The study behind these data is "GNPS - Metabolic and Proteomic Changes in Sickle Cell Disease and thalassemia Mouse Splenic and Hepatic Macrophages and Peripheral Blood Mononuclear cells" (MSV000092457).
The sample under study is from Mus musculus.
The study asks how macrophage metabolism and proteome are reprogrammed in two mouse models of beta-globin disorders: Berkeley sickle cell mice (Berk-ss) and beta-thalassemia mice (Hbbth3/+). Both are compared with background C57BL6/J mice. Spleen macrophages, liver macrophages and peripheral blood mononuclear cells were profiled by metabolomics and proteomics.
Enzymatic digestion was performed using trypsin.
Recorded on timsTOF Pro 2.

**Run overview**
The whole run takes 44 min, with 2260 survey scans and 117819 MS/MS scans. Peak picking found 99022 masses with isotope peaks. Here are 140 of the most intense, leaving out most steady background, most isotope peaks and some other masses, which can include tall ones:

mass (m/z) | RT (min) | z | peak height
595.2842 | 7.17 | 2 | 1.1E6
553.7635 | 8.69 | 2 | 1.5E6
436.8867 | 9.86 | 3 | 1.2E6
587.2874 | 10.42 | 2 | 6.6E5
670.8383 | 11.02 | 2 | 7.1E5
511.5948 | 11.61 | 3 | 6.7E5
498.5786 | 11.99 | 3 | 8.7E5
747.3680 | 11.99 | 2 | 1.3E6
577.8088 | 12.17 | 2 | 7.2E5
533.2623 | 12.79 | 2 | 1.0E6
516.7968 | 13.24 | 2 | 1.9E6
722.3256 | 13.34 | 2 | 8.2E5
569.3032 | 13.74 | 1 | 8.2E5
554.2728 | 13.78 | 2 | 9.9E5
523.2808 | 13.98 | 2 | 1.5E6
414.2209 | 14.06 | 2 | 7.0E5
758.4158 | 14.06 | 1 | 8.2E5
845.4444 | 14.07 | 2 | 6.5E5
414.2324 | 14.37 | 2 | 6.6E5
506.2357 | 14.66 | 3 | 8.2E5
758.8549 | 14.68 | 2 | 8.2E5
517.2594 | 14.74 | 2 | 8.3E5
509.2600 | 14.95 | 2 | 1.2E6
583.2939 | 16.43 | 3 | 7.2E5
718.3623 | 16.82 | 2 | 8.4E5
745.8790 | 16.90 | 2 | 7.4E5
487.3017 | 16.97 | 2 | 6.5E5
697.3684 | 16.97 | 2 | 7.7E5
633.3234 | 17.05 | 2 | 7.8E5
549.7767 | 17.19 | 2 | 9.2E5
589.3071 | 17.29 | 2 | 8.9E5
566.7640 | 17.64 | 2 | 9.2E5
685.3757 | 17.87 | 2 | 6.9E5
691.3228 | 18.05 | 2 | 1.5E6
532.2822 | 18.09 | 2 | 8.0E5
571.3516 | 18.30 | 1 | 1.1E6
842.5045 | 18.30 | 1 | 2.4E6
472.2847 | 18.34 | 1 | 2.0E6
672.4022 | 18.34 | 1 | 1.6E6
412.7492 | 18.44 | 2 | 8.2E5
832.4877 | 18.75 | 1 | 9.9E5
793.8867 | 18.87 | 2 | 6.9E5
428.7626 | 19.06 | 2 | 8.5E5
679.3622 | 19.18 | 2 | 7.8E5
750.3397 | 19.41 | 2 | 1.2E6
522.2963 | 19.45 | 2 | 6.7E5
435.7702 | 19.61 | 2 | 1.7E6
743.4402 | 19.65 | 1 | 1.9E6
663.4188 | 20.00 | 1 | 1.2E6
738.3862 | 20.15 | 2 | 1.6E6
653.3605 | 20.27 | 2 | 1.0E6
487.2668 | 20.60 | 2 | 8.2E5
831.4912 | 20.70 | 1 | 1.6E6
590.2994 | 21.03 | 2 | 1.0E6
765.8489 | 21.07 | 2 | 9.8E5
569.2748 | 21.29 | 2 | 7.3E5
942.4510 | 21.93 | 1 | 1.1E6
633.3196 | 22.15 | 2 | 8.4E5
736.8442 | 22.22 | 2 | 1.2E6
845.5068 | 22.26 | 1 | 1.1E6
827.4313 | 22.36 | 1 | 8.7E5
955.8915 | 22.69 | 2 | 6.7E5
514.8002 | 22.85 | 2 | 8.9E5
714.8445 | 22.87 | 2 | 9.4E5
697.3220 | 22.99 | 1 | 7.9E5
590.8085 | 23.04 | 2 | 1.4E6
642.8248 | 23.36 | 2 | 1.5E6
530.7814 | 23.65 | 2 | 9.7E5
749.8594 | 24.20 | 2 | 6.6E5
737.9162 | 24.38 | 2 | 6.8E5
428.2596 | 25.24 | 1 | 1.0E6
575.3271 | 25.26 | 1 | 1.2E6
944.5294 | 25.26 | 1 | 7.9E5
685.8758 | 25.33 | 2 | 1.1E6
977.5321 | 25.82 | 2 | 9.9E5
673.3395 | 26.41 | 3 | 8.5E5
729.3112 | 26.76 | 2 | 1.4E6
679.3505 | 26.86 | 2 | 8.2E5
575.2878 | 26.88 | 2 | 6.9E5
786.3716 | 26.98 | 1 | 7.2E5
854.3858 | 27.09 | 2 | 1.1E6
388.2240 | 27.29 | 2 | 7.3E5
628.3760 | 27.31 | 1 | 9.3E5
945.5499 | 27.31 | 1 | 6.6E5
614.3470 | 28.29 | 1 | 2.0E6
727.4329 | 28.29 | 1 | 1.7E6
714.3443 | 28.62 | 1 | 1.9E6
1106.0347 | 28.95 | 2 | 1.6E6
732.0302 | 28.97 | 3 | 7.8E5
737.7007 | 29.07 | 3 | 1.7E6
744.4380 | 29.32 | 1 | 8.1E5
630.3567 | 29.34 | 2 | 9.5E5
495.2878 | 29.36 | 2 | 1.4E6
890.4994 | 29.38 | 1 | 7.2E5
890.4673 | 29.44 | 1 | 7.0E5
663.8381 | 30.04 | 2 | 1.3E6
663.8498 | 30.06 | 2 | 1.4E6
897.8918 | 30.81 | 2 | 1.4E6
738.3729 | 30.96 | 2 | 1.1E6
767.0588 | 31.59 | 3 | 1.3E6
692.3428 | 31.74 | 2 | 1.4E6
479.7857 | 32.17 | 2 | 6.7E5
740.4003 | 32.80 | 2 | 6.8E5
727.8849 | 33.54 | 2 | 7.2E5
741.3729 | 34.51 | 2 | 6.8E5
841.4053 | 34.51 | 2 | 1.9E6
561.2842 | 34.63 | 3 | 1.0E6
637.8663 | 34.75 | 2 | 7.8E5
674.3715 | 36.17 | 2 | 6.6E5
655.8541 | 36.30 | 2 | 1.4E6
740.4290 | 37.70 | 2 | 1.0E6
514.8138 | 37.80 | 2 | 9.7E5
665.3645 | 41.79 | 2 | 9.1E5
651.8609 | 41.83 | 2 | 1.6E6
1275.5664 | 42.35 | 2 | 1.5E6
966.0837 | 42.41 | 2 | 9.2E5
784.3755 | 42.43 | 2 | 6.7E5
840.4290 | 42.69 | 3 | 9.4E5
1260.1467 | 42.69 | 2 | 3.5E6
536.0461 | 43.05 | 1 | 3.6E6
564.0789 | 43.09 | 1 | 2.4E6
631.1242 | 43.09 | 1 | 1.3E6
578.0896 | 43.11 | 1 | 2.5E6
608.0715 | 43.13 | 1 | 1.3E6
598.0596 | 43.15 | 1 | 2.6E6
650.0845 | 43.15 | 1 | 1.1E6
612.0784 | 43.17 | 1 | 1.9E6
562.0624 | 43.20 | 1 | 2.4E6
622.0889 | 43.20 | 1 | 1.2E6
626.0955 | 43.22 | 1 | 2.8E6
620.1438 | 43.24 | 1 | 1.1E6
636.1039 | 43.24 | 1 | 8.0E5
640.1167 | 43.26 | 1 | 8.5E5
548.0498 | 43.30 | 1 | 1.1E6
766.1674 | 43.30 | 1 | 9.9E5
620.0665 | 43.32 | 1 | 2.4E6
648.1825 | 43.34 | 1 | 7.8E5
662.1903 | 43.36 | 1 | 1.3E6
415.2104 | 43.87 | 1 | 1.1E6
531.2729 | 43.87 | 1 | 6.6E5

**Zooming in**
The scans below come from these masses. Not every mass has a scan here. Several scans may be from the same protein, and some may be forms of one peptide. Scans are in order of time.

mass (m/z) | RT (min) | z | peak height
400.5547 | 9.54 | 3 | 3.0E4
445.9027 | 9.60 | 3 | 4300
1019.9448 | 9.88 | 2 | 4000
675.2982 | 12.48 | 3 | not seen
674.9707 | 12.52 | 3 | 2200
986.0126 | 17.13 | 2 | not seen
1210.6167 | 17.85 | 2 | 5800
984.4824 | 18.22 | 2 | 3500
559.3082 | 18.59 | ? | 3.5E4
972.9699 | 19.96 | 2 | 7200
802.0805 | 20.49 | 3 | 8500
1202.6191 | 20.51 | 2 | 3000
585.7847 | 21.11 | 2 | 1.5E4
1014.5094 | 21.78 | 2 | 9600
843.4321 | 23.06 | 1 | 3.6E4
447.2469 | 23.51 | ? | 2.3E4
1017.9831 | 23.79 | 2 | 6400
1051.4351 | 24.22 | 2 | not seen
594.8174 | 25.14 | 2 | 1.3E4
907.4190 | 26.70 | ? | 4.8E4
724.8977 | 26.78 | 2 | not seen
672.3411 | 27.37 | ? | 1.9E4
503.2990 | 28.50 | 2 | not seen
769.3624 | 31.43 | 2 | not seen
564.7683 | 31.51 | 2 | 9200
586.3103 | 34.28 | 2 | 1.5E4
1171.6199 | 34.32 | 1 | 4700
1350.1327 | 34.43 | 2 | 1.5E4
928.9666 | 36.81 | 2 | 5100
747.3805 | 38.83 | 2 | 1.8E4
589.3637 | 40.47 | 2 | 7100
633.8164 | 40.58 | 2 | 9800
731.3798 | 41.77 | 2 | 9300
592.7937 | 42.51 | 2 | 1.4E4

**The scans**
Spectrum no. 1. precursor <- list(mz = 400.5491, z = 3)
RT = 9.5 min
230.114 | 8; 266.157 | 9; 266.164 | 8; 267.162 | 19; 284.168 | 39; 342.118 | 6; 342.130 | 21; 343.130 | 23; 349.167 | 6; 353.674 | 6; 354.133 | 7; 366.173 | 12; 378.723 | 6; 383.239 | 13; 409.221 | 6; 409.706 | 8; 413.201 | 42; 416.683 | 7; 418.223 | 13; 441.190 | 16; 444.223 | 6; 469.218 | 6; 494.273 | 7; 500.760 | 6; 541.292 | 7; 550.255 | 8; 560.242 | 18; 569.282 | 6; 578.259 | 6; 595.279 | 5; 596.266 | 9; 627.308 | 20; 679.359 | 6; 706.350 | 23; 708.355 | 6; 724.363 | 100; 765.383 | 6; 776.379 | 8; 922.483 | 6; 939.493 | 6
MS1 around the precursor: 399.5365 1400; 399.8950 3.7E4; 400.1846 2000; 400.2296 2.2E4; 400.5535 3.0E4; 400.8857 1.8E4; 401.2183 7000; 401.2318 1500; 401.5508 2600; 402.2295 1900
Peak labels: none
Proposed peptide: unidentified

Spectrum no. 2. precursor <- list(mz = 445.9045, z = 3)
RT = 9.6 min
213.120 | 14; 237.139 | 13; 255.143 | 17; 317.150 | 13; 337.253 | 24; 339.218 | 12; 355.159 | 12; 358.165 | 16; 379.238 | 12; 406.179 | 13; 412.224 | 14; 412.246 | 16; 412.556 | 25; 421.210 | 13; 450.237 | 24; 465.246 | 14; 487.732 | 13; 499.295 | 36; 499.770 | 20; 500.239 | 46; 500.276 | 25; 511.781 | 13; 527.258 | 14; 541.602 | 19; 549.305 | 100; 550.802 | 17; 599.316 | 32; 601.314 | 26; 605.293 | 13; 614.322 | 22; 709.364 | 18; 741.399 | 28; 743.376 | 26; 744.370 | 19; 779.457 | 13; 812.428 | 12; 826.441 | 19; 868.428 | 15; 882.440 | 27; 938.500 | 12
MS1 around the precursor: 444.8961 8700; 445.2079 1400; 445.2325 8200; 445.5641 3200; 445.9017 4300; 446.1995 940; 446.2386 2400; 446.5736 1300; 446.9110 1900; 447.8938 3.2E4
Peak labels: 499.295 -> y4, 614.322 -> y5 +D, 450.237 -> y7^2 +RE, 499.770 -> y8^2 +V, 549.305 -> y9^2 +V, 412.224 -> y10^3 +H, 255.143 -> y2-NH3, 882.440 -> y7-NH3, 500.276 -> y8^2 13C
Proposed peptide: THVVREDLNPR, confident
From: Extended synaptotagmin-1 (Esyt1, Q3U7R1)

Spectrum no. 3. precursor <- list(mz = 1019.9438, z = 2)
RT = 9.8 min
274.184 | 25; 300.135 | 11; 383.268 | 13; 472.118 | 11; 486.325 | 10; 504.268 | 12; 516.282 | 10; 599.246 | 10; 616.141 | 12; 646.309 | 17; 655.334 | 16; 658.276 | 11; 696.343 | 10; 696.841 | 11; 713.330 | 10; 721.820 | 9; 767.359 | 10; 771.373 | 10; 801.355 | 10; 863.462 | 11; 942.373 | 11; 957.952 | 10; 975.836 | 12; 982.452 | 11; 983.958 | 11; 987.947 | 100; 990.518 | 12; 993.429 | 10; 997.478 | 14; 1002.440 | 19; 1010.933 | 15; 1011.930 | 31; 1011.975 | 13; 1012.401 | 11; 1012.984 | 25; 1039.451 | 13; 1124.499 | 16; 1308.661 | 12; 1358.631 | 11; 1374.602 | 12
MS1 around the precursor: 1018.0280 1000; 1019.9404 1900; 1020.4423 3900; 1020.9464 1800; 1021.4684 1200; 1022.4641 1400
Peak labels: 274.184 -> y2 +VR, 504.268 -> y4 +TE, 1124.499 -> y10, 1002.440 -> b10, 987.947 -> p-CH4SO^2, 1010.933 -> p-H2O^2
Proposed peptide: AQSSAM(ox)HSVSSM(ox)SPDTEVR, possible
From: Tyrosine-protein phosphatase non-receptor type 1 (Ptpn1, P35821), if the peptide is right

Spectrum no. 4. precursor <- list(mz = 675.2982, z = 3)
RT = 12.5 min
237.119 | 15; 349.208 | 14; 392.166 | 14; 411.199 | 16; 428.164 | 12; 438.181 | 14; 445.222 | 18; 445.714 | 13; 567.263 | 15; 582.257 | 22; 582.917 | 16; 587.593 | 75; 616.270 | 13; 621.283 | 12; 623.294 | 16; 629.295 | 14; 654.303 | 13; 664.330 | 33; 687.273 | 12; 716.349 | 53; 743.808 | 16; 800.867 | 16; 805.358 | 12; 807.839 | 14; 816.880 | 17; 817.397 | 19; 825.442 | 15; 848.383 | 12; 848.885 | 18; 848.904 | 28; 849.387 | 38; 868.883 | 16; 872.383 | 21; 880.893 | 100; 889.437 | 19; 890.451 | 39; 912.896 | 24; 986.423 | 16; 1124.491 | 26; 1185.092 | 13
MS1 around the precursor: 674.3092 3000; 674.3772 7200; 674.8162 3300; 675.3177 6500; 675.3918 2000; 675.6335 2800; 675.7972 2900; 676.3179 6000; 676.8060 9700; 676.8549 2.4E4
Peak labels: 716.349 -> y6, 1124.491 -> y10, 868.883 -> y16^2, 986.423 -> b10, 392.166 -> b8-NH3^2
Proposed peptide: AQSSAMHSVSSM(ox)SPDTEVR picked at isotope +1, possible
From: Tyrosine-protein phosphatase non-receptor type 1 (Ptpn1, P35821), if the peptide is right

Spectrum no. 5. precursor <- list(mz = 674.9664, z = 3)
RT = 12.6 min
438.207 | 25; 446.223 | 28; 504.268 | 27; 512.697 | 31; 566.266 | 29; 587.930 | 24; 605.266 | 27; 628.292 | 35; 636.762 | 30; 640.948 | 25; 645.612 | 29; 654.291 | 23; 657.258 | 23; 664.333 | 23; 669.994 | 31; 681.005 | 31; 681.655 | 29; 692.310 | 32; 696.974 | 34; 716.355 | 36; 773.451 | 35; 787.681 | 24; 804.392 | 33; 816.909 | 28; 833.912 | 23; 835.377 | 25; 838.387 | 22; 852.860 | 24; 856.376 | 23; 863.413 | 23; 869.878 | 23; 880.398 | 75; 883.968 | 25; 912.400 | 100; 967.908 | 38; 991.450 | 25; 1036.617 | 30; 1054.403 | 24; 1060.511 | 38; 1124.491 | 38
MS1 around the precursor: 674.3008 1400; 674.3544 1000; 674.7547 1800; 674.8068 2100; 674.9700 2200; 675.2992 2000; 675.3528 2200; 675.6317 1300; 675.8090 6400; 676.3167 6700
Peak labels: 504.268 -> y4, 716.355 -> y6 +PD, 1124.491 -> y10, 912.400 -> y17^2, 880.398 -> y17-CH4SO^2, 967.908 -> y18-NH3^2
Proposed peptide: AQSSAMHSVSSM(ox)SPDTEVR, possible
From: Tyrosine-protein phosphatase non-receptor type 1 (Ptpn1, P35821), if the peptide is right

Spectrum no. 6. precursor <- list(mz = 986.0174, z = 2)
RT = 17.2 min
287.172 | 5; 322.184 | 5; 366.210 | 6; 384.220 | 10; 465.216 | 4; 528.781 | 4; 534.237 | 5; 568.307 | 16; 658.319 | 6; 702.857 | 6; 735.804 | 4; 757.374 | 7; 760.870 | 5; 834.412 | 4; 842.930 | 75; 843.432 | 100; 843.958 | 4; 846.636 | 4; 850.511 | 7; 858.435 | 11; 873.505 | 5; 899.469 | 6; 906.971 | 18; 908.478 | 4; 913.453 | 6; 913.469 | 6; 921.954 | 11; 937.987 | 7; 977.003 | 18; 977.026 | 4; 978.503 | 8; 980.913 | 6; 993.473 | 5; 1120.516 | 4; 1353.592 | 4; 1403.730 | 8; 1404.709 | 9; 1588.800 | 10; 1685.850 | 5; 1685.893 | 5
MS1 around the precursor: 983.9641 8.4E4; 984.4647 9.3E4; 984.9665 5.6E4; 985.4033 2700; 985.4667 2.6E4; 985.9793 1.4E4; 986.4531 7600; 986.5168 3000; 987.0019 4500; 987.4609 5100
Peak labels: 658.319 -> y6, 757.374 -> y7 +V, 858.435 -> y8 +T, 1403.730 -> y13, 842.930 -> y16^2 +PPS, 906.971 -> y17^2 +K, 287.172 -> b3 +GTK, 384.220 -> b4 +P, 568.307 -> b6 +PS, 899.469 -> b9 +PYA, 834.412 -> y16-NH3^2, 366.210 -> b4-H2O, 977.003 -> p-H2O^2, 843.432 -> y16^2 13C
Proposed peptide: GTKPPSPYATITVGETSHK, probable
From: Extended synaptotagmin-1 (Esyt1, Q3U7R1)

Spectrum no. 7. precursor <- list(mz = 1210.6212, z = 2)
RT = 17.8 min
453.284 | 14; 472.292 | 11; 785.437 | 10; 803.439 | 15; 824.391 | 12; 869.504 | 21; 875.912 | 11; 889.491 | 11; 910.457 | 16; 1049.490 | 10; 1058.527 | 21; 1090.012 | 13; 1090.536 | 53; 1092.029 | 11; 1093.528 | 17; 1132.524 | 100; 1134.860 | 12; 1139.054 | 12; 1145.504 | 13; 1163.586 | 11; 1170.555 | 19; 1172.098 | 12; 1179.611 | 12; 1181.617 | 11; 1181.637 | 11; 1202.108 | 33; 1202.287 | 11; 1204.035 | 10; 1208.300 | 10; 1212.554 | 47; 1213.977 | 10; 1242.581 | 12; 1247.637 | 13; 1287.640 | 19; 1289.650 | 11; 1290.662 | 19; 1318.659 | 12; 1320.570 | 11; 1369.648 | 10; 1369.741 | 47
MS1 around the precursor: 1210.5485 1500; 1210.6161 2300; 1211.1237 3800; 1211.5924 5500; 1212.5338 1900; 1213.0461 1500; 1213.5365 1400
Peak labels: 1090.012 -> y18^2, 1179.611 -> b10, 453.284 -> y4-H2O, 1202.108 -> p-NH3^2
Proposed peptide: IKPHLM(ox)SQEVPEDWDKQPVK, possible; else FLIRARDNSGSYALC(cam)LLHEGK, unlikely
From: Protein disulfide-isomerase (P4hb, P09103), if the peptide is right

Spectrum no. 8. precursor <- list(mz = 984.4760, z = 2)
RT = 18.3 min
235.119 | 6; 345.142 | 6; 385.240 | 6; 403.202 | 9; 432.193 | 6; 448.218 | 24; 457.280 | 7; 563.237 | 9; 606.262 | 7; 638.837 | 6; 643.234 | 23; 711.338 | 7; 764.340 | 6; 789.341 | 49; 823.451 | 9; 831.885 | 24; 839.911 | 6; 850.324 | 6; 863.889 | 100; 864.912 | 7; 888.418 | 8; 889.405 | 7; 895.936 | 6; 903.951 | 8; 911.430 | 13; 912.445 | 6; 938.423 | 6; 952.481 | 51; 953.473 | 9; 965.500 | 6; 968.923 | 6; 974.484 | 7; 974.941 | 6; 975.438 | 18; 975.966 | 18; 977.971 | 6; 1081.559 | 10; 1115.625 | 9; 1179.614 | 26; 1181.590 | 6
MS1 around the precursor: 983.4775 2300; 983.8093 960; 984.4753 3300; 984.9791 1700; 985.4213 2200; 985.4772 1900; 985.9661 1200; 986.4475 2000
Peak labels: 448.218 -> y3 +WDK, 563.237 -> y4 +D, 789.341 -> y6 +PE, 888.418 -> y7 +V, 863.889 -> y14^2, 823.451 -> b7, 1179.614 -> b10 +QEV, 638.837 -> b11^2 +P, 911.430 -> b15^2, 831.885 -> y14-CH4SO^2, 1115.625 -> b10-CH4SO, 952.481 -> p-CH4SO^2, 975.966 -> p-NH3^2, 235.119 -> int. PH, 345.142 -> int. SQE, 643.234 -> int. PEDWD
Proposed peptide: IKPHLM(ox)SQEVPEDWDK, confident
From: Protein disulfide-isomerase (P4hb, P09103)

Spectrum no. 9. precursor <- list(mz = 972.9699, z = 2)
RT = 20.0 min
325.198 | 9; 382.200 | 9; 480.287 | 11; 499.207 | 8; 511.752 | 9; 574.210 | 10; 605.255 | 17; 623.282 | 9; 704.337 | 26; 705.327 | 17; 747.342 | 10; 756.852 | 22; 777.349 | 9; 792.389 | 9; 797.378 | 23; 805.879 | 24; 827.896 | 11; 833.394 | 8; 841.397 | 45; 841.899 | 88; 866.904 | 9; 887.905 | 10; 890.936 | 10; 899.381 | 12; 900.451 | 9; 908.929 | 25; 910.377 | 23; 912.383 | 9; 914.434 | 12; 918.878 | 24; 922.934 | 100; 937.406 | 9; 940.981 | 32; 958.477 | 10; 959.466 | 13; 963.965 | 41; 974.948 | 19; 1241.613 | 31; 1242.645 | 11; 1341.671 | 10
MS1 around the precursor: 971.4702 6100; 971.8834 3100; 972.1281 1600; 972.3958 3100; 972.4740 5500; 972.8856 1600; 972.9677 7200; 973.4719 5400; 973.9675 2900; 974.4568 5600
Peak labels: 1241.613 -> y10, 605.255 -> b5, 704.337 -> b6 +V, 841.397 -> b14-H2O^2, 963.965 -> p-H2O^2, 841.899 -> b14-H2O^2 13C
Proposed peptide: LM(ox)SQEVPEDWDKQPVK, unlikely
From: Protein disulfide-isomerase (P4hb, P09103), if the peptide is right

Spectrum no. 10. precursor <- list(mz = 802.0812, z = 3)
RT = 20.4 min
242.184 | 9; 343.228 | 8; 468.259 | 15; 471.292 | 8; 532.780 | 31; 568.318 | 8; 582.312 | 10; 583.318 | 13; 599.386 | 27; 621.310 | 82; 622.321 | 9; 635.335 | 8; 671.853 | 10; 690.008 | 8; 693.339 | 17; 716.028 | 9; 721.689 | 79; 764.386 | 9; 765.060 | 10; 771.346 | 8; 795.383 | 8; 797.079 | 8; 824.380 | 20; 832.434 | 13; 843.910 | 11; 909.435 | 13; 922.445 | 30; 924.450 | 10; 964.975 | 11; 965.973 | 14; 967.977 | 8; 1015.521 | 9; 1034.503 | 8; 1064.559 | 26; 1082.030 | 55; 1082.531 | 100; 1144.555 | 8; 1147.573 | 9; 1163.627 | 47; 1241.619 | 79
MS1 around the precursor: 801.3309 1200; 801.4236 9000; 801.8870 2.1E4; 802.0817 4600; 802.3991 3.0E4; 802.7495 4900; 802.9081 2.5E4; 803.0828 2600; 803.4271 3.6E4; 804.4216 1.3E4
Peak labels: 343.228 -> y3 +PVK, 471.292 -> y4 +Q, 599.386 -> y5 +K, 1015.521 -> y8 +DWD, 1144.555 -> y9 +E, 1241.619 -> y10 +P, 621.310 -> y10^2, 964.975 -> y16^2, 1082.030 -> y18^2 +PH, 721.689 -> y18^3, 764.386 -> y19^3 +K, 242.184 -> b2 +IK, 468.259 -> b8^2, 1064.559 -> b9 +E, 532.780 -> b9^2, 1163.627 -> b10 +V, 582.312 -> b10^2, 622.321 -> b11-NH3^2, 1082.531 -> y18^2 13C
Proposed peptide: IKPHLMSQEVPEDWDKQPVK, confident
From: Protein disulfide-isomerase (P4hb, P09103)

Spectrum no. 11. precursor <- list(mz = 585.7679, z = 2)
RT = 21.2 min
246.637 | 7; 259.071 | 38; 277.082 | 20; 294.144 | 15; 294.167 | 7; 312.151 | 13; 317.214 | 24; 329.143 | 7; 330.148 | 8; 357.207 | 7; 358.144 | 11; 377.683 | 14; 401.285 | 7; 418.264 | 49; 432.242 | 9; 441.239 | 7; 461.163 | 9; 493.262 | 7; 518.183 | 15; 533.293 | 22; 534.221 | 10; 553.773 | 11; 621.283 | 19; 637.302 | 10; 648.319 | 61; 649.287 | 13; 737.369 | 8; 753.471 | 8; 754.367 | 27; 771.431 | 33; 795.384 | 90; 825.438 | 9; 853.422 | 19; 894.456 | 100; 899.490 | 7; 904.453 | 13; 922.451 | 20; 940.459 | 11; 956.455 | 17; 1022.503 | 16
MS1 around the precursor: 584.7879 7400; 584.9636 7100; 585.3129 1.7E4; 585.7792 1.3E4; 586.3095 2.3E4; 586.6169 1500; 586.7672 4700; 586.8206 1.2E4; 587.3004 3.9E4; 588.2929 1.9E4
Peak labels: 317.214 -> y3 +GLK, 418.264 -> y4 +T, 533.293 -> y5 +D, 648.319 -> y6 +D, 795.384 -> y7 +F, 894.456 -> y8 +V, 277.082 -> b2 +EM(ox), 259.071 -> b2-H2O, 312.151 -> b3-CH4SO, 358.144 -> b3-H2O, 553.773 -> p-CH4SO^2
Proposed peptide: EM(ox)VFDDTGLK, confident
From: Tyrosine-protein phosphatase non-receptor type 1 (Ptpn1, P35821)

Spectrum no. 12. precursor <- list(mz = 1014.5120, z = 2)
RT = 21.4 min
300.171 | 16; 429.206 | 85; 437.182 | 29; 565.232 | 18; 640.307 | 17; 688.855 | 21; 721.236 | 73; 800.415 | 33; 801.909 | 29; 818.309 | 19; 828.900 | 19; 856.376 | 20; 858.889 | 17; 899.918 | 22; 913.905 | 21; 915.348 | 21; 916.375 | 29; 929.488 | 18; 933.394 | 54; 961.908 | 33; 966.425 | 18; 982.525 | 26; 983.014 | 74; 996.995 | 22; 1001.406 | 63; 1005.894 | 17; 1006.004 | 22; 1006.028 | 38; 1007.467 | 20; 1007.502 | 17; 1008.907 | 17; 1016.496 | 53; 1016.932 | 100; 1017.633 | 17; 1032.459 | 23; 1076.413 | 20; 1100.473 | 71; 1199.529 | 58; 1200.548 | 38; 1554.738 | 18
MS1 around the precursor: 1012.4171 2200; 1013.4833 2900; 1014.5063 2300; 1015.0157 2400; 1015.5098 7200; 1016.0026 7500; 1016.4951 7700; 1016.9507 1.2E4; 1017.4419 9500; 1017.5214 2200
Peak labels: 800.415 -> y14^2, 300.171 -> b3 +GNK, 429.206 -> b4 +E, 640.307 -> b6 +PN, 966.425 -> b9-NH3, 1006.004 -> p-NH3^2
Proposed peptide: GNKEPNPM(ox)VQLSVQDVTR, possible
From: Extended synaptotagmin-1 (Esyt1, Q3U7R1), if the peptide is right

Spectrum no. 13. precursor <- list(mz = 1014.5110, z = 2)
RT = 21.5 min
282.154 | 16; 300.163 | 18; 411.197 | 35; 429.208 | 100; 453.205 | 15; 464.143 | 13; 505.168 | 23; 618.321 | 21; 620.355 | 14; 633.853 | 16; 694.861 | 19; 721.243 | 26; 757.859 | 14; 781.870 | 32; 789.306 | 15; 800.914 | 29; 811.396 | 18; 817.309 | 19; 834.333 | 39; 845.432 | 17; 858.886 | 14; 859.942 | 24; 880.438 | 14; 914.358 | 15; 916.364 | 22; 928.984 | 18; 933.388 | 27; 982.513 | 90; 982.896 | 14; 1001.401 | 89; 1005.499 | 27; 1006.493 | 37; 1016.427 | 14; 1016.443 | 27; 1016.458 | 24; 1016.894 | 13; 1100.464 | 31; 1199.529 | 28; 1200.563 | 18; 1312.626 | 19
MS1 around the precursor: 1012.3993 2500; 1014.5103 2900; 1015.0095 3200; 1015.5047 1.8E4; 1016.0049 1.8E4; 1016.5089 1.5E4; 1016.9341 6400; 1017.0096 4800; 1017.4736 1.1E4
Peak labels: 618.321 -> y5, 694.861 -> y12^2, 928.984 -> y16^2, 300.163 -> b3 +GNK, 429.208 -> b4 +E, 282.154 -> b3-H2O, 411.197 -> b4-H2O, 982.513 -> p-CH4SO^2, 1005.499 -> p-H2O^2
Proposed peptide: GNKEPNPM(ox)VQLSVQDVTR, probable
From: Extended synaptotagmin-1 (Esyt1, Q3U7R1)

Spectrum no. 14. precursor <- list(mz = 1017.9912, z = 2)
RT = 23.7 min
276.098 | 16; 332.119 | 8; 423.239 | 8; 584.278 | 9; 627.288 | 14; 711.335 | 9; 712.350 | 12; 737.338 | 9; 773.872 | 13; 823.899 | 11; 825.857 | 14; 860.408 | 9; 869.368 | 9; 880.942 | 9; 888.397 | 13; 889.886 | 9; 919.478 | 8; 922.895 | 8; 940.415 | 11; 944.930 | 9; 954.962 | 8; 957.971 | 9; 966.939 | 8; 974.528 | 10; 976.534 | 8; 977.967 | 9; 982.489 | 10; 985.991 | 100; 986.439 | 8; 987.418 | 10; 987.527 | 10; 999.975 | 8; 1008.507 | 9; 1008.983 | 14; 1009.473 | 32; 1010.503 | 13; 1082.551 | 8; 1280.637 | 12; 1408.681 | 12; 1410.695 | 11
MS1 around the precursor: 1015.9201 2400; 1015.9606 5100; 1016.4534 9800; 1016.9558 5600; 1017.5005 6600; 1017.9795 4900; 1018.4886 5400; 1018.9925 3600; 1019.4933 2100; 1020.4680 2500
Peak labels: 940.415 -> y8, 1280.637 -> y11 +NII, 1408.681 -> y12 +Q, 823.899 -> y14^2 +TH, 276.098 -> b3 +GAM(ox), 627.288 -> b6 +ITH, 982.489 -> b9 +QNI, 888.397 -> b16^2, 944.930 -> b17^2 +I, 737.338 -> b7-H2O, 985.991 -> p-CH4SO^2, 1008.983 -> p-H2O^2, 1009.473 -> p-NH3^2
Proposed peptide: GAM(ox)ITHQNIINDC(cam)SGFIK, probable
From: Long-chain-fatty-acid--CoA ligase 1 (Acsl1, P41216)

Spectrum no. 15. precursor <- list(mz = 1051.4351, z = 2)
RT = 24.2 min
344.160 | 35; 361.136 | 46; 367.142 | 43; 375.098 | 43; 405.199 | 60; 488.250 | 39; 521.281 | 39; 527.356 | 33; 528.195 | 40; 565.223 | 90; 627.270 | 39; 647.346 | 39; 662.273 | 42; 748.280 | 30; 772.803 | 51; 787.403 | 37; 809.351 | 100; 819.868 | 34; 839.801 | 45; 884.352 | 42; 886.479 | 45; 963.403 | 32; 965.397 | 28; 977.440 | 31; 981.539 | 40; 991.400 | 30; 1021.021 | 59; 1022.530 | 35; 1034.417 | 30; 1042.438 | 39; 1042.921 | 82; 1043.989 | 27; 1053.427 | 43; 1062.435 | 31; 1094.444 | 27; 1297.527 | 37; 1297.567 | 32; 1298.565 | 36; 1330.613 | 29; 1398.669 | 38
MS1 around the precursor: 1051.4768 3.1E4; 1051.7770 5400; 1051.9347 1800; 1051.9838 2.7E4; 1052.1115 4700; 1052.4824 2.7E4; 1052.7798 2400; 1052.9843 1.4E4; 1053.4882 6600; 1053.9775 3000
Peak labels: 405.199 -> y3 +EEK, 565.223 -> y4 +C(cam), 809.351 -> y6 +PF, 1297.567 -> y10, 965.397 -> y17^2, 748.280 -> b8, 991.400 -> b10 +GW, 1094.444 -> y9-NH3, 963.403 -> a10, 1042.438 -> p-H2O^2, 1042.921 -> p-NH3^2, 1298.565 -> y10 13C
Proposed peptide: GDAVC(cam)TGSGWSSQPFC(cam)EEK, probable
From: Complement factor H (Cfh, P06909)

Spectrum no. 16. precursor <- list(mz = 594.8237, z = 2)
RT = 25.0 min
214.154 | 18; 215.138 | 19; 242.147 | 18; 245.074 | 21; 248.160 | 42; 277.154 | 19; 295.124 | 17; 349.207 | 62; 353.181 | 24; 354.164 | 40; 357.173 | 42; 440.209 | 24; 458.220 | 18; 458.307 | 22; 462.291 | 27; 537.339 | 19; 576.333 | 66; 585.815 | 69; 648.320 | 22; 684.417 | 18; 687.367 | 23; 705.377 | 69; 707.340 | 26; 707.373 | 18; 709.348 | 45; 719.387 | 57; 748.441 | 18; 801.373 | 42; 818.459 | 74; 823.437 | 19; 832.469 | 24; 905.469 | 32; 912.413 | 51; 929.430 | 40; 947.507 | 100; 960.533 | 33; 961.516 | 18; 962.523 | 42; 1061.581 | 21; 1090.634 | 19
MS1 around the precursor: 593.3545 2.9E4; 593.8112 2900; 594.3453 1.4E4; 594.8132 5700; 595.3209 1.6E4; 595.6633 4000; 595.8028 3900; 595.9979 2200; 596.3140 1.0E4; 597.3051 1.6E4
Peak labels: 248.160 -> y2 +TK, 349.207 -> y3 +T, 462.291 -> y4 +L, 576.333 -> y5 +N, 705.377 -> y6 +E, 818.459 -> y7 +L, 947.507 -> y8 +E, 242.147 -> b2 +QL, 687.367 -> y6-H2O, 353.181 -> b3-H2O, 354.164 -> b3-NH3, 709.348 -> b6-H2O, 214.154 -> a2, 585.815 -> p-H2O^2, 215.138 -> int. LT, 357.173 -> int. LEN, 458.220 -> int. ENLT
Proposed peptide: QLELENLTTK, confident
From: Tyrosine-protein phosphatase non-receptor type 1 (Ptpn1, P35821)

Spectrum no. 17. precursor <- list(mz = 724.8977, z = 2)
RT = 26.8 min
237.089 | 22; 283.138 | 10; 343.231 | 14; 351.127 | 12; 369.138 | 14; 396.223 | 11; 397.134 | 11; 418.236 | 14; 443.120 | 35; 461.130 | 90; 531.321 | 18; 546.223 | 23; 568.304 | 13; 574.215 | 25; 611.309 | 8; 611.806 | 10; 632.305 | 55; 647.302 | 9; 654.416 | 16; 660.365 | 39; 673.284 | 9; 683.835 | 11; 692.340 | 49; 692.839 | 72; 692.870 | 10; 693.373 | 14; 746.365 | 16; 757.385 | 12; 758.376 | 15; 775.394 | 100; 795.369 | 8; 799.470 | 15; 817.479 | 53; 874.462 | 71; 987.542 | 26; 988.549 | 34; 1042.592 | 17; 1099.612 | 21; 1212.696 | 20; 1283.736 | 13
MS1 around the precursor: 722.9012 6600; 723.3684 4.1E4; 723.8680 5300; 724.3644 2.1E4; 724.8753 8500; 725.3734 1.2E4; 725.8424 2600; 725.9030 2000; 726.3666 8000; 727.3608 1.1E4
Peak labels: 237.089 -> y2 +AM(ox), 632.305 -> y6, 795.369 -> y7 +Y, 343.231 -> b3 +KLT, 654.416 -> b6 +PIT, 817.479 -> b7 +Y, 1042.592 -> b9 +PQ, 1099.612 -> b10 +G, 1212.696 -> b11 +L, 1283.736 -> b12 +A, 568.304 -> y6-CH4SO, 799.470 -> b7-H2O, 283.138 -> int. PQG, 396.223 -> int. PQGL
Proposed peptide: KLTPITYPQGLAM(ox), confident
From: Ras-related C3 botulinum toxin substrate 1 (Rac1, P63001)

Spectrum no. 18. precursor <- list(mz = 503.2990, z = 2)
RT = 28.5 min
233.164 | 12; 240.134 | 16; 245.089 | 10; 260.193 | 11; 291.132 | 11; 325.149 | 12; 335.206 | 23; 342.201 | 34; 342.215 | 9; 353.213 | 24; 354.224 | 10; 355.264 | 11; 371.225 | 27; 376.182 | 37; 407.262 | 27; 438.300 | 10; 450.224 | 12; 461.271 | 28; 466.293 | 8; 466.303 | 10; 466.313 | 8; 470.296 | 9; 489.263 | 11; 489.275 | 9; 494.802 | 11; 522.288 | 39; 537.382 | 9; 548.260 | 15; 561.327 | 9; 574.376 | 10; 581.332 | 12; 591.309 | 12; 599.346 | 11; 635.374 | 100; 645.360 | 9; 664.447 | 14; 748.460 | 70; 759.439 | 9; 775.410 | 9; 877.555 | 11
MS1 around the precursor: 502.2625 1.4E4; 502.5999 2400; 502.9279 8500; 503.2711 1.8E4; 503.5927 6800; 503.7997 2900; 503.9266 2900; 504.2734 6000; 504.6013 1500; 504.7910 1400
Peak labels: 260.193 -> y2 +IK, 407.262 -> y3 +F, 522.288 -> y4 +D, 635.374 -> y5 +L, 748.460 -> y6 +L, 371.225 -> b3 +EKL, 599.346 -> b5 +LD, 240.134 -> b2-H2O, 353.213 -> b3-H2O, 466.303 -> b4-H2O, 581.332 -> b5-H2O, 342.201 -> int. LLD, 355.264 -> int. KLL, 376.182 -> int. LDF, 470.296 -> int. KLLD, 489.263 -> int. LLDF
Proposed peptide: EKLLDFIK, confident
From: Protein disulfide-isomerase (P4hb, P09103)

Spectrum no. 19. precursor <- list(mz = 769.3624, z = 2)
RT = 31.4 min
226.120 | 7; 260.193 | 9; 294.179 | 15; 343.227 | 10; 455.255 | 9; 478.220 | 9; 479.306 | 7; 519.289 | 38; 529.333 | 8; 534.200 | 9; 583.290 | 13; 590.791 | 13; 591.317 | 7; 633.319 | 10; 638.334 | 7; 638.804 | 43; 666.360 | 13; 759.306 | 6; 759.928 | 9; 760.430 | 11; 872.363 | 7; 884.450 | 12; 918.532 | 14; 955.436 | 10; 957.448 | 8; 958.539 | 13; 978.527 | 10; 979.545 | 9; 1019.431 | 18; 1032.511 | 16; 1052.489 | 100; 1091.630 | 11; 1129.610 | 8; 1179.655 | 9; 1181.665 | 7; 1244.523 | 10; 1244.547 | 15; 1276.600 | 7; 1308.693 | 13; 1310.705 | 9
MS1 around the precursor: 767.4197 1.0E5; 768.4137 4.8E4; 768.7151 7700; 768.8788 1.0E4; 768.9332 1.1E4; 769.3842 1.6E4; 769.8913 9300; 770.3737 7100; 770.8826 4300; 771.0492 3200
Peak labels: 294.179 -> y2 +FK, 519.289 -> y4 +PQ, 666.360 -> y5 +F, 955.436 -> y7 +C(cam)E, 478.220 -> y7^2, 1052.489 -> y8 +P, 590.791 -> y9^2 +K, 583.290 -> b5, 872.363 -> b7 +C(cam)E, 1019.431 -> b8 +F, 1244.547 -> b10 +PQ, 638.334 -> y10-H2O^2, 226.120 -> int. PQ, 534.200 -> int. PC(cam)EF
Proposed peptide: C(pyrocam)TLKPC(cam)EFPQFK, likely
From: Complement factor H (Cfh, P06909), if the peptide is right

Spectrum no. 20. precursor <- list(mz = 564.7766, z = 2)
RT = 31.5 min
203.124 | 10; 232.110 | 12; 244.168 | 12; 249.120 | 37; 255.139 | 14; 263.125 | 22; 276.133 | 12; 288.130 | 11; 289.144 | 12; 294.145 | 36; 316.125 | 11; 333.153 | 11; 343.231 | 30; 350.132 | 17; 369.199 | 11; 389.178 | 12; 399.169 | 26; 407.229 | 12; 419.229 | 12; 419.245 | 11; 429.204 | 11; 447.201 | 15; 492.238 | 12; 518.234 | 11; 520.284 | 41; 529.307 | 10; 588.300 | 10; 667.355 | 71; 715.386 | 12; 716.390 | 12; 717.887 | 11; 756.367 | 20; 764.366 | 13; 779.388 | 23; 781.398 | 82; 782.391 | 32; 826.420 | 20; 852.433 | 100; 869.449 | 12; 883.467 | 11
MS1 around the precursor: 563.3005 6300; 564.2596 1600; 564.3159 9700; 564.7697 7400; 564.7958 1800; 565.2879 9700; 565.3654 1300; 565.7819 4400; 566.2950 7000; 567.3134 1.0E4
Peak labels: 520.284 -> y4, 667.355 -> y5 +F, 781.398 -> y6 +N, 852.433 -> y7 +A, 764.366 -> y6-NH3, 249.120 -> a2, 333.153 -> int. FAN
Proposed peptide: EFANFTFPR, confident
From: Sorting nexin-27 (Snx27, Q3UHD6)

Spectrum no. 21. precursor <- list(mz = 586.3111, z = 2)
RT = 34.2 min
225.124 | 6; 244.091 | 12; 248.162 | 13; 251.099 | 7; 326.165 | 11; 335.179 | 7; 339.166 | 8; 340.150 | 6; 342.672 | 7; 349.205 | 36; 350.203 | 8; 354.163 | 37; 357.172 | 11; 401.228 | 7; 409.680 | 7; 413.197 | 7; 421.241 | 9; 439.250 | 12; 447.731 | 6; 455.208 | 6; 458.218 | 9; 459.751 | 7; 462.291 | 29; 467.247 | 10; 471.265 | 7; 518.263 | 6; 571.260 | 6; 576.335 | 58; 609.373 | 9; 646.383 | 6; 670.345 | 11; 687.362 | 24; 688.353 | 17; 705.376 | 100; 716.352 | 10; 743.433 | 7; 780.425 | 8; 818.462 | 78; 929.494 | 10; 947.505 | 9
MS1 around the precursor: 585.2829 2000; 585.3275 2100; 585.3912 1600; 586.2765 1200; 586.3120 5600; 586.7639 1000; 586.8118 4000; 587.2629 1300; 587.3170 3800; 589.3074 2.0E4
Against scan 16, the neutral mass is about 17.03 Da lighter. The peaks in common include that scan's y2, y3, y4, y5, y6, y7 and y8. Moved by the same mass: scan 16's b2 to 225.124.
Peak labels: 248.162 -> y2 +TK, 349.205 -> y3 +T, 462.291 -> y4 +L, 576.335 -> y5 +N, 705.376 -> y6 +E, 818.462 -> y7 +L, 947.505 -> y8 +E, 225.124 -> b2 +(pyro)-QL, 354.163 -> b3 +E, 467.247 -> b4 +L, 687.362 -> y6-H2O, 688.353 -> y6-NH3, 929.494 -> y8-H2O, 244.091 -> int. EN
Proposed peptide: (pyro)-QLELENLTTK, confident
From: Tyrosine-protein phosphatase non-receptor type 1 (Ptpn1, P35821)

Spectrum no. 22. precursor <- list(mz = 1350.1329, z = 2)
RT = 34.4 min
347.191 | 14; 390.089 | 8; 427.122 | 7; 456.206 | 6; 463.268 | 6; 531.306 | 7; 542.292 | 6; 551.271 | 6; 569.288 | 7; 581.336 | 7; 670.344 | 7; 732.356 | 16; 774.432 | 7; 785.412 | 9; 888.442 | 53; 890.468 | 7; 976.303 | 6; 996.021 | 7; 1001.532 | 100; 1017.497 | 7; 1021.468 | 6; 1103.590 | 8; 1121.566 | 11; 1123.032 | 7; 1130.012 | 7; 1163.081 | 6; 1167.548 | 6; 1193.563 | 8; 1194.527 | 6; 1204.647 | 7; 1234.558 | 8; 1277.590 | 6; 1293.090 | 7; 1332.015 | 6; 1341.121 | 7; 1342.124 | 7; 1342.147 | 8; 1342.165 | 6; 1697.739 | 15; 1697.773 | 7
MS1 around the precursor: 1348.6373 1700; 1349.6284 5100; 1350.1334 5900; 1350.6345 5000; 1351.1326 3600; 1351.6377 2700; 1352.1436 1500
Peak labels: none
Proposed peptide: unidentified
A peptide near this m/z would explain some peaks: SPDVGLYGVIPEC(cam)GETYQSDLAEAK, charge 2, m/z 1349.63; its peaks: 347.191 -> y3, 456.206 -> b5, 732.356 -> b7, 888.442 -> b9, 1001.532 -> b10, 1697.739 -> y15

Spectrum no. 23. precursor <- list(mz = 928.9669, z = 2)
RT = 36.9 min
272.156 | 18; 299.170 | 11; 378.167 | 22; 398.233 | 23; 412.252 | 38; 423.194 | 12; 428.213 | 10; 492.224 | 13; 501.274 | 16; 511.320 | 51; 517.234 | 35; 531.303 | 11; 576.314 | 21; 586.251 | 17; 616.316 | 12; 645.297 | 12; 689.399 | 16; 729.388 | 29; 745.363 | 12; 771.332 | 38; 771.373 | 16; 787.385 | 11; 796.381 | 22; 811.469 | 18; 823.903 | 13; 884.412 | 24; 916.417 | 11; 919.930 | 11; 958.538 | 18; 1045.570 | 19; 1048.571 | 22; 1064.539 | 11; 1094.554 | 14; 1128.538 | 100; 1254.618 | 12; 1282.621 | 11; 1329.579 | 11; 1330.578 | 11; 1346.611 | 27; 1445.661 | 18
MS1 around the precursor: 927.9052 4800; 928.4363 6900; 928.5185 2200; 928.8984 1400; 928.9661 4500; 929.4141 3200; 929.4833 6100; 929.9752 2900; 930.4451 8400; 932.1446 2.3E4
Peak labels: 423.194 -> y3 +M(ox)EK, 586.251 -> y4 +Y, 771.332 -> y6 +GQ, 884.412 -> y7 +L, 1128.538 -> y9 +PF, 1346.611 -> y10 +W(diox), 1445.661 -> y11 +V, 787.385 -> y12^2 +Q, 412.252 -> b4, 511.320 -> b5 +V, 729.388 -> b6 +W(diox), 1064.539 -> y9-CH4SO, 1329.579 -> y10-NH3, 299.170 -> int. VAQ, 1330.578 -> y10-NH3 13C
Proposed peptide: IVAQVW(diox)PFLGQYM(ox)EK, probable
From: Extended synaptotagmin-1 (Esyt1, Q3U7R1)

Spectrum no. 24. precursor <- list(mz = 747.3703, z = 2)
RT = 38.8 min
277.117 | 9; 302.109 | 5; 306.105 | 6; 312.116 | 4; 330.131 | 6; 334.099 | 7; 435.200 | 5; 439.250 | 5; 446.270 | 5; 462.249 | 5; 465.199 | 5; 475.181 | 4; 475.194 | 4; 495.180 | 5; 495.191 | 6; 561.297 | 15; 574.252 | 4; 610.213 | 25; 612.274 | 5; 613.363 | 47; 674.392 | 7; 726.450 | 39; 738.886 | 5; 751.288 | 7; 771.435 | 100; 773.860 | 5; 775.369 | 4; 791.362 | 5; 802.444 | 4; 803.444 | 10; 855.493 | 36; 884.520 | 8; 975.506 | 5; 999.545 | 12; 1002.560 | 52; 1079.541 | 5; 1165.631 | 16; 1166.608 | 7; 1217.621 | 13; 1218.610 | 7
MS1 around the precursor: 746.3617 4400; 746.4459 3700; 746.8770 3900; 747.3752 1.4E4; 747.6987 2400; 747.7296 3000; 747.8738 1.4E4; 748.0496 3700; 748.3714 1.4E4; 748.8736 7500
Peak labels: 446.270 -> y4, 561.297 -> y5 +D, 771.435 -> y7 +PL, 884.520 -> y8 +L, 999.545 -> y9 +D, 1217.621 -> y10 +W(diox), 277.117 -> b2 +FE, 495.191 -> b3 +W(diox), 610.213 -> b4 +D
Proposed peptide: FEW(diox)DLPLDGTLR, probable
From: Extended synaptotagmin-1 (Esyt1, Q3U7R1)

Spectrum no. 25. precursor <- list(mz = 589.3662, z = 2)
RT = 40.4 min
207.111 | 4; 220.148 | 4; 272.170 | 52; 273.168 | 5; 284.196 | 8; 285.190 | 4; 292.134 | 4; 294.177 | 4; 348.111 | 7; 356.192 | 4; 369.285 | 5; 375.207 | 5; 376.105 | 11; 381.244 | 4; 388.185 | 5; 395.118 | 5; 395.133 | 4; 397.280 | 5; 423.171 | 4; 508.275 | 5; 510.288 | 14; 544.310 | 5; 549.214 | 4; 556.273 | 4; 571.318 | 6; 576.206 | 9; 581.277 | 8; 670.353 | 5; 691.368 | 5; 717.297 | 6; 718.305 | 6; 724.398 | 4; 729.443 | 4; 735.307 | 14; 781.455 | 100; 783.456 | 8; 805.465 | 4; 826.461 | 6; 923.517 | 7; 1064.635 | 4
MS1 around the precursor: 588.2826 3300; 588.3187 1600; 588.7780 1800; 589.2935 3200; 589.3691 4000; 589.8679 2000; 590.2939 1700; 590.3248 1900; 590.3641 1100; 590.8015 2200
Peak labels: 272.170 -> y2 +PR, 571.318 -> y5 +LAD, 781.455 -> y7 +PI, 1064.635 -> y10 +GLI, 284.196 -> b3 +LGL, 397.280 -> b4 +I, 369.285 -> a4, 510.288 -> int. PILAD
Proposed peptide: LGLIPILADPR, confident
From: DNA-directed RNA polymerases I and III subunit RPAC1 (Polr1c, P52432)

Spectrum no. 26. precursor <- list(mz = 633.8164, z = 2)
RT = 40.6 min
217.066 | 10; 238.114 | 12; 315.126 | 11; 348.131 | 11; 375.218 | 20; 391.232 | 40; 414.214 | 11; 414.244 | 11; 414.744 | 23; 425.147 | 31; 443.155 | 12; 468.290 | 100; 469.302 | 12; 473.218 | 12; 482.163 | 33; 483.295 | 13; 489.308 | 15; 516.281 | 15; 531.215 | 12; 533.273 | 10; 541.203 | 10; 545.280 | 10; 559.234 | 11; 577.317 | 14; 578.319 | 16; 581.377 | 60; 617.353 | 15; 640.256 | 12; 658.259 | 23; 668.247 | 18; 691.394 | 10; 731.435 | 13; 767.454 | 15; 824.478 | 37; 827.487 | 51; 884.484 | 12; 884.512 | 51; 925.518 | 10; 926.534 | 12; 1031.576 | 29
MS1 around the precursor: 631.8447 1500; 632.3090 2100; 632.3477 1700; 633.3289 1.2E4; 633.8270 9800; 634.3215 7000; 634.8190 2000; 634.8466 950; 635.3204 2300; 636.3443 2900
Peak labels: 468.290 -> y4, 581.377 -> y5 +I, 767.454 -> y6 +W, 824.478 -> y7 +G, 925.518 -> y8 +T, 443.155 -> b4, 425.147 -> b4-H2O, 482.163 -> b5-H2O, 668.247 -> b6-H2O, 217.066 -> a2
Proposed peptide: C(pyrocam)TPTGWIPVPR, likely
From: Complement factor H (Cfh, P06909), if the peptide is right

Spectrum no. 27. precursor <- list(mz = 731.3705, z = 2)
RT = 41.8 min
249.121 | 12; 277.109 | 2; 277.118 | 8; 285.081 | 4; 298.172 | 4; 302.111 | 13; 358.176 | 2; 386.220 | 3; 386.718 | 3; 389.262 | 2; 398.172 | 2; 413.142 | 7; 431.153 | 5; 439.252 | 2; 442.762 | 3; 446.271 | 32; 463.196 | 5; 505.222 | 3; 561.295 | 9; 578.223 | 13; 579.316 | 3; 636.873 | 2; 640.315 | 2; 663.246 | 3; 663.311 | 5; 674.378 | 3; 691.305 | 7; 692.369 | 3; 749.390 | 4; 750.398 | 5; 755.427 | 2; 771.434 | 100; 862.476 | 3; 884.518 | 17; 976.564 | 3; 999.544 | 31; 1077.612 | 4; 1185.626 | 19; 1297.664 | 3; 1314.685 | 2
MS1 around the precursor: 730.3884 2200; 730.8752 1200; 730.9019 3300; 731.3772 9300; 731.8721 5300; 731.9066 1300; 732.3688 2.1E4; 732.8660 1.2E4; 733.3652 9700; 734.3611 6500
Against scan 24, this peptide measures about 32.00 Da lighter. Recurring here: that scan's b2, y4, y5, y7, y8 and y9. Shifted by that mass: that scan's b3 to 463.196, b4 to 578.223, y10 to 1185.626.
Peak labels: 446.271 -> y4, 561.295 -> y5 +D, 674.378 -> y6 +L, 771.434 -> y7 +P, 386.220 -> y7^2, 884.518 -> y8 +L, 442.762 -> y8^2, 999.544 -> y9 +D, 1185.626 -> y10 +W, 277.118 -> b2 +FE, 463.196 -> b3 +W, 578.223 -> b4 +D, 691.305 -> b5 +L, 249.121 -> a2, 663.311 -> a5, 302.111 -> int. WD, 413.142 -> int. EWD-H2O, 431.153 -> int. EWD, 439.252 -> int. DLPL, 386.718 -> y7^2 13C
Proposed peptide: FEWDLPLDGTLR, confident
From: Extended synaptotagmin-1 (Esyt1, Q3U7R1)

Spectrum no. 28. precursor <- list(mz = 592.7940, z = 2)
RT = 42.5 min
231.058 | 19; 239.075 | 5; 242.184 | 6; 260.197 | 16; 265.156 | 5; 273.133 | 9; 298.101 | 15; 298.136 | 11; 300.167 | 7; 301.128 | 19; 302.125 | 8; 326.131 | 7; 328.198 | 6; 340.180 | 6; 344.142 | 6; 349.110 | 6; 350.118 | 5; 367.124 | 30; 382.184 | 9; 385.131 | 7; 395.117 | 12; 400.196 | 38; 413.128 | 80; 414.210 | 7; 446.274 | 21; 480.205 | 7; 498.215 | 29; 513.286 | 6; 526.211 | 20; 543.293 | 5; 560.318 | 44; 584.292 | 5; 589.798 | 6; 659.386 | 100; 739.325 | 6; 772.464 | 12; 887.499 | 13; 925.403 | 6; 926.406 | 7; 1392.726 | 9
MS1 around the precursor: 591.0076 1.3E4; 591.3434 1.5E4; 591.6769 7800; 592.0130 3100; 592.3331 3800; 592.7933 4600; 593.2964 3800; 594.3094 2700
Peak labels: 260.197 -> y2 +LK, 446.274 -> y3 +W, 560.318 -> y4 +N, 659.386 -> y5 +V, 772.464 -> y6 +I, 887.499 -> y7 +D, 298.101 -> b3 +EAD(-h2o), 413.128 -> b4 +D, 526.211 -> b5 +I, 739.325 -> b7 +VN, 925.403 -> b8 +W, 242.184 -> y2-H2O, 543.293 -> y4-NH3, 395.117 -> b4-H2O, 498.215 -> a5, 584.292 -> p-NH3^2, 273.133 -> int. NW-CO, 300.167 -> int. WL, 301.128 -> int. NW, 400.196 -> int. VNW, 414.210 -> int. NWL, 926.406 -> b8 13C
Proposed peptide: EAD(-h2o)DIVNWLK, possible; else E(-h2o)ADDIVNWLK, unlikely
From: Protein disulfide-isomerase (P4hb, P09103)

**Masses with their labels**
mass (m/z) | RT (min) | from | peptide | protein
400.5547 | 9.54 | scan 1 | no label | -
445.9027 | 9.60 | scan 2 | THVVREDLNPR | Esyt1
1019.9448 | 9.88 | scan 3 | AQSSAM(ox)HSVSSM(ox)SPDTEVR (uncertain) | Ptpn1, if the peptide is right
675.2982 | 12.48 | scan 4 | AQSSAMHSVSSM(ox)SPDTEVR picked at isotope +1 (only a guess) | Ptpn1, if the peptide is right
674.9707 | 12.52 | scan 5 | AQSSAMHSVSSM(ox)SPDTEVR (uncertain) | Ptpn1, if the peptide is right
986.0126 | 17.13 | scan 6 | GTKPPSPYATITVGETSHK | Esyt1
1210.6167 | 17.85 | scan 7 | IKPHLM(ox)SQEVPEDWDKQPVK (uncertain) | P4hb, if the peptide is right
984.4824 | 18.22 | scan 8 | IKPHLM(ox)SQEVPEDWDK | P4hb
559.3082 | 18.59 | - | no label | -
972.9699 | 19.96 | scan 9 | LM(ox)SQEVPEDWDKQPVK (only a guess) | P4hb, if the peptide is right
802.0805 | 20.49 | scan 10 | IKPHLMSQEVPEDWDKQPVK | P4hb
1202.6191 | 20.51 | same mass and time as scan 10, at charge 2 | IKPHLMSQEVPEDWDKQPVK | P4hb
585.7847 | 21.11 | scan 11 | EM(ox)VFDDTGLK | Ptpn1
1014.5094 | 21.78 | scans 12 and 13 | GNKEPNPM(ox)VQLSVQDVTR | Esyt1
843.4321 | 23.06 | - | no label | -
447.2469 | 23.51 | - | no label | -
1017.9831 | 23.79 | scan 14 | GAM(ox)ITHQNIINDC(cam)SGFIK | Acsl1
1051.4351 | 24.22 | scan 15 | GDAVC(cam)TGSGWSSQPFC(cam)EEK | Cfh
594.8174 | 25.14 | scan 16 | QLELENLTTK | Ptpn1
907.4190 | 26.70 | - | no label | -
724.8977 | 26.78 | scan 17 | KLTPITYPQGLAM(ox) | Rac1
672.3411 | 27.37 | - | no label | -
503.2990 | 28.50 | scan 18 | EKLLDFIK | P4hb
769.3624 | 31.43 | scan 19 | C(pyrocam)TLKPC(cam)EFPQFK (uncertain) | Cfh, if the peptide is right
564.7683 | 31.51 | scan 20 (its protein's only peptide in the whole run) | EFANFTFPR | Snx27 (rests on one peptide)
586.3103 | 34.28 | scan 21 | (pyro)-QLELENLTTK | Ptpn1
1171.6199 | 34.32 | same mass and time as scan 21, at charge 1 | (pyro)-QLELENLTTK | Ptpn1
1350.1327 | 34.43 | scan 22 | no label | -
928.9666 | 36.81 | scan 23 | IVAQVW(diox)PFLGQYM(ox)EK | Esyt1
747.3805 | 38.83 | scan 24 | FEW(diox)DLPLDGTLR | Esyt1
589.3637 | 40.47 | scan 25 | LGLIPILADPR | Polr1c
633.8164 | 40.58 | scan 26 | C(pyrocam)TPTGWIPVPR (uncertain) | Cfh, if the peptide is right
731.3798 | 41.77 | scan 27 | FEWDLPLDGTLR | Esyt1
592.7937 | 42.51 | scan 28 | EAD(-h2o)DIVNWLK (site uncertain) | P4hb

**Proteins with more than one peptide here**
- Scans 2, 6, 13, 23, 24 and 27: 5 peptides of Extended synaptotagmin-1 (Esyt1, Q3U7R1). These scans cover residues 135-149, 485-502, 676-686, 802-820 and 1029-1040 of its 1092 residues. Scan 12 may belong here too.
- Scans 8, 10, 18 and 28: 4 peptides of Protein disulfide-isomerase (P4hb, P09103). These scans cover residues 123-132, 225-232 and 353-372 of its 509 residues. Scans 7 and 9 may belong here too.
- Scans 11, 16 and 21: 2 peptides of Tyrosine-protein phosphatase non-receptor type 1 (Ptpn1, P35821). These scans cover residues 132-141 and 157-166 of its 432 residues. Scans 3, 4 and 5 may belong here too.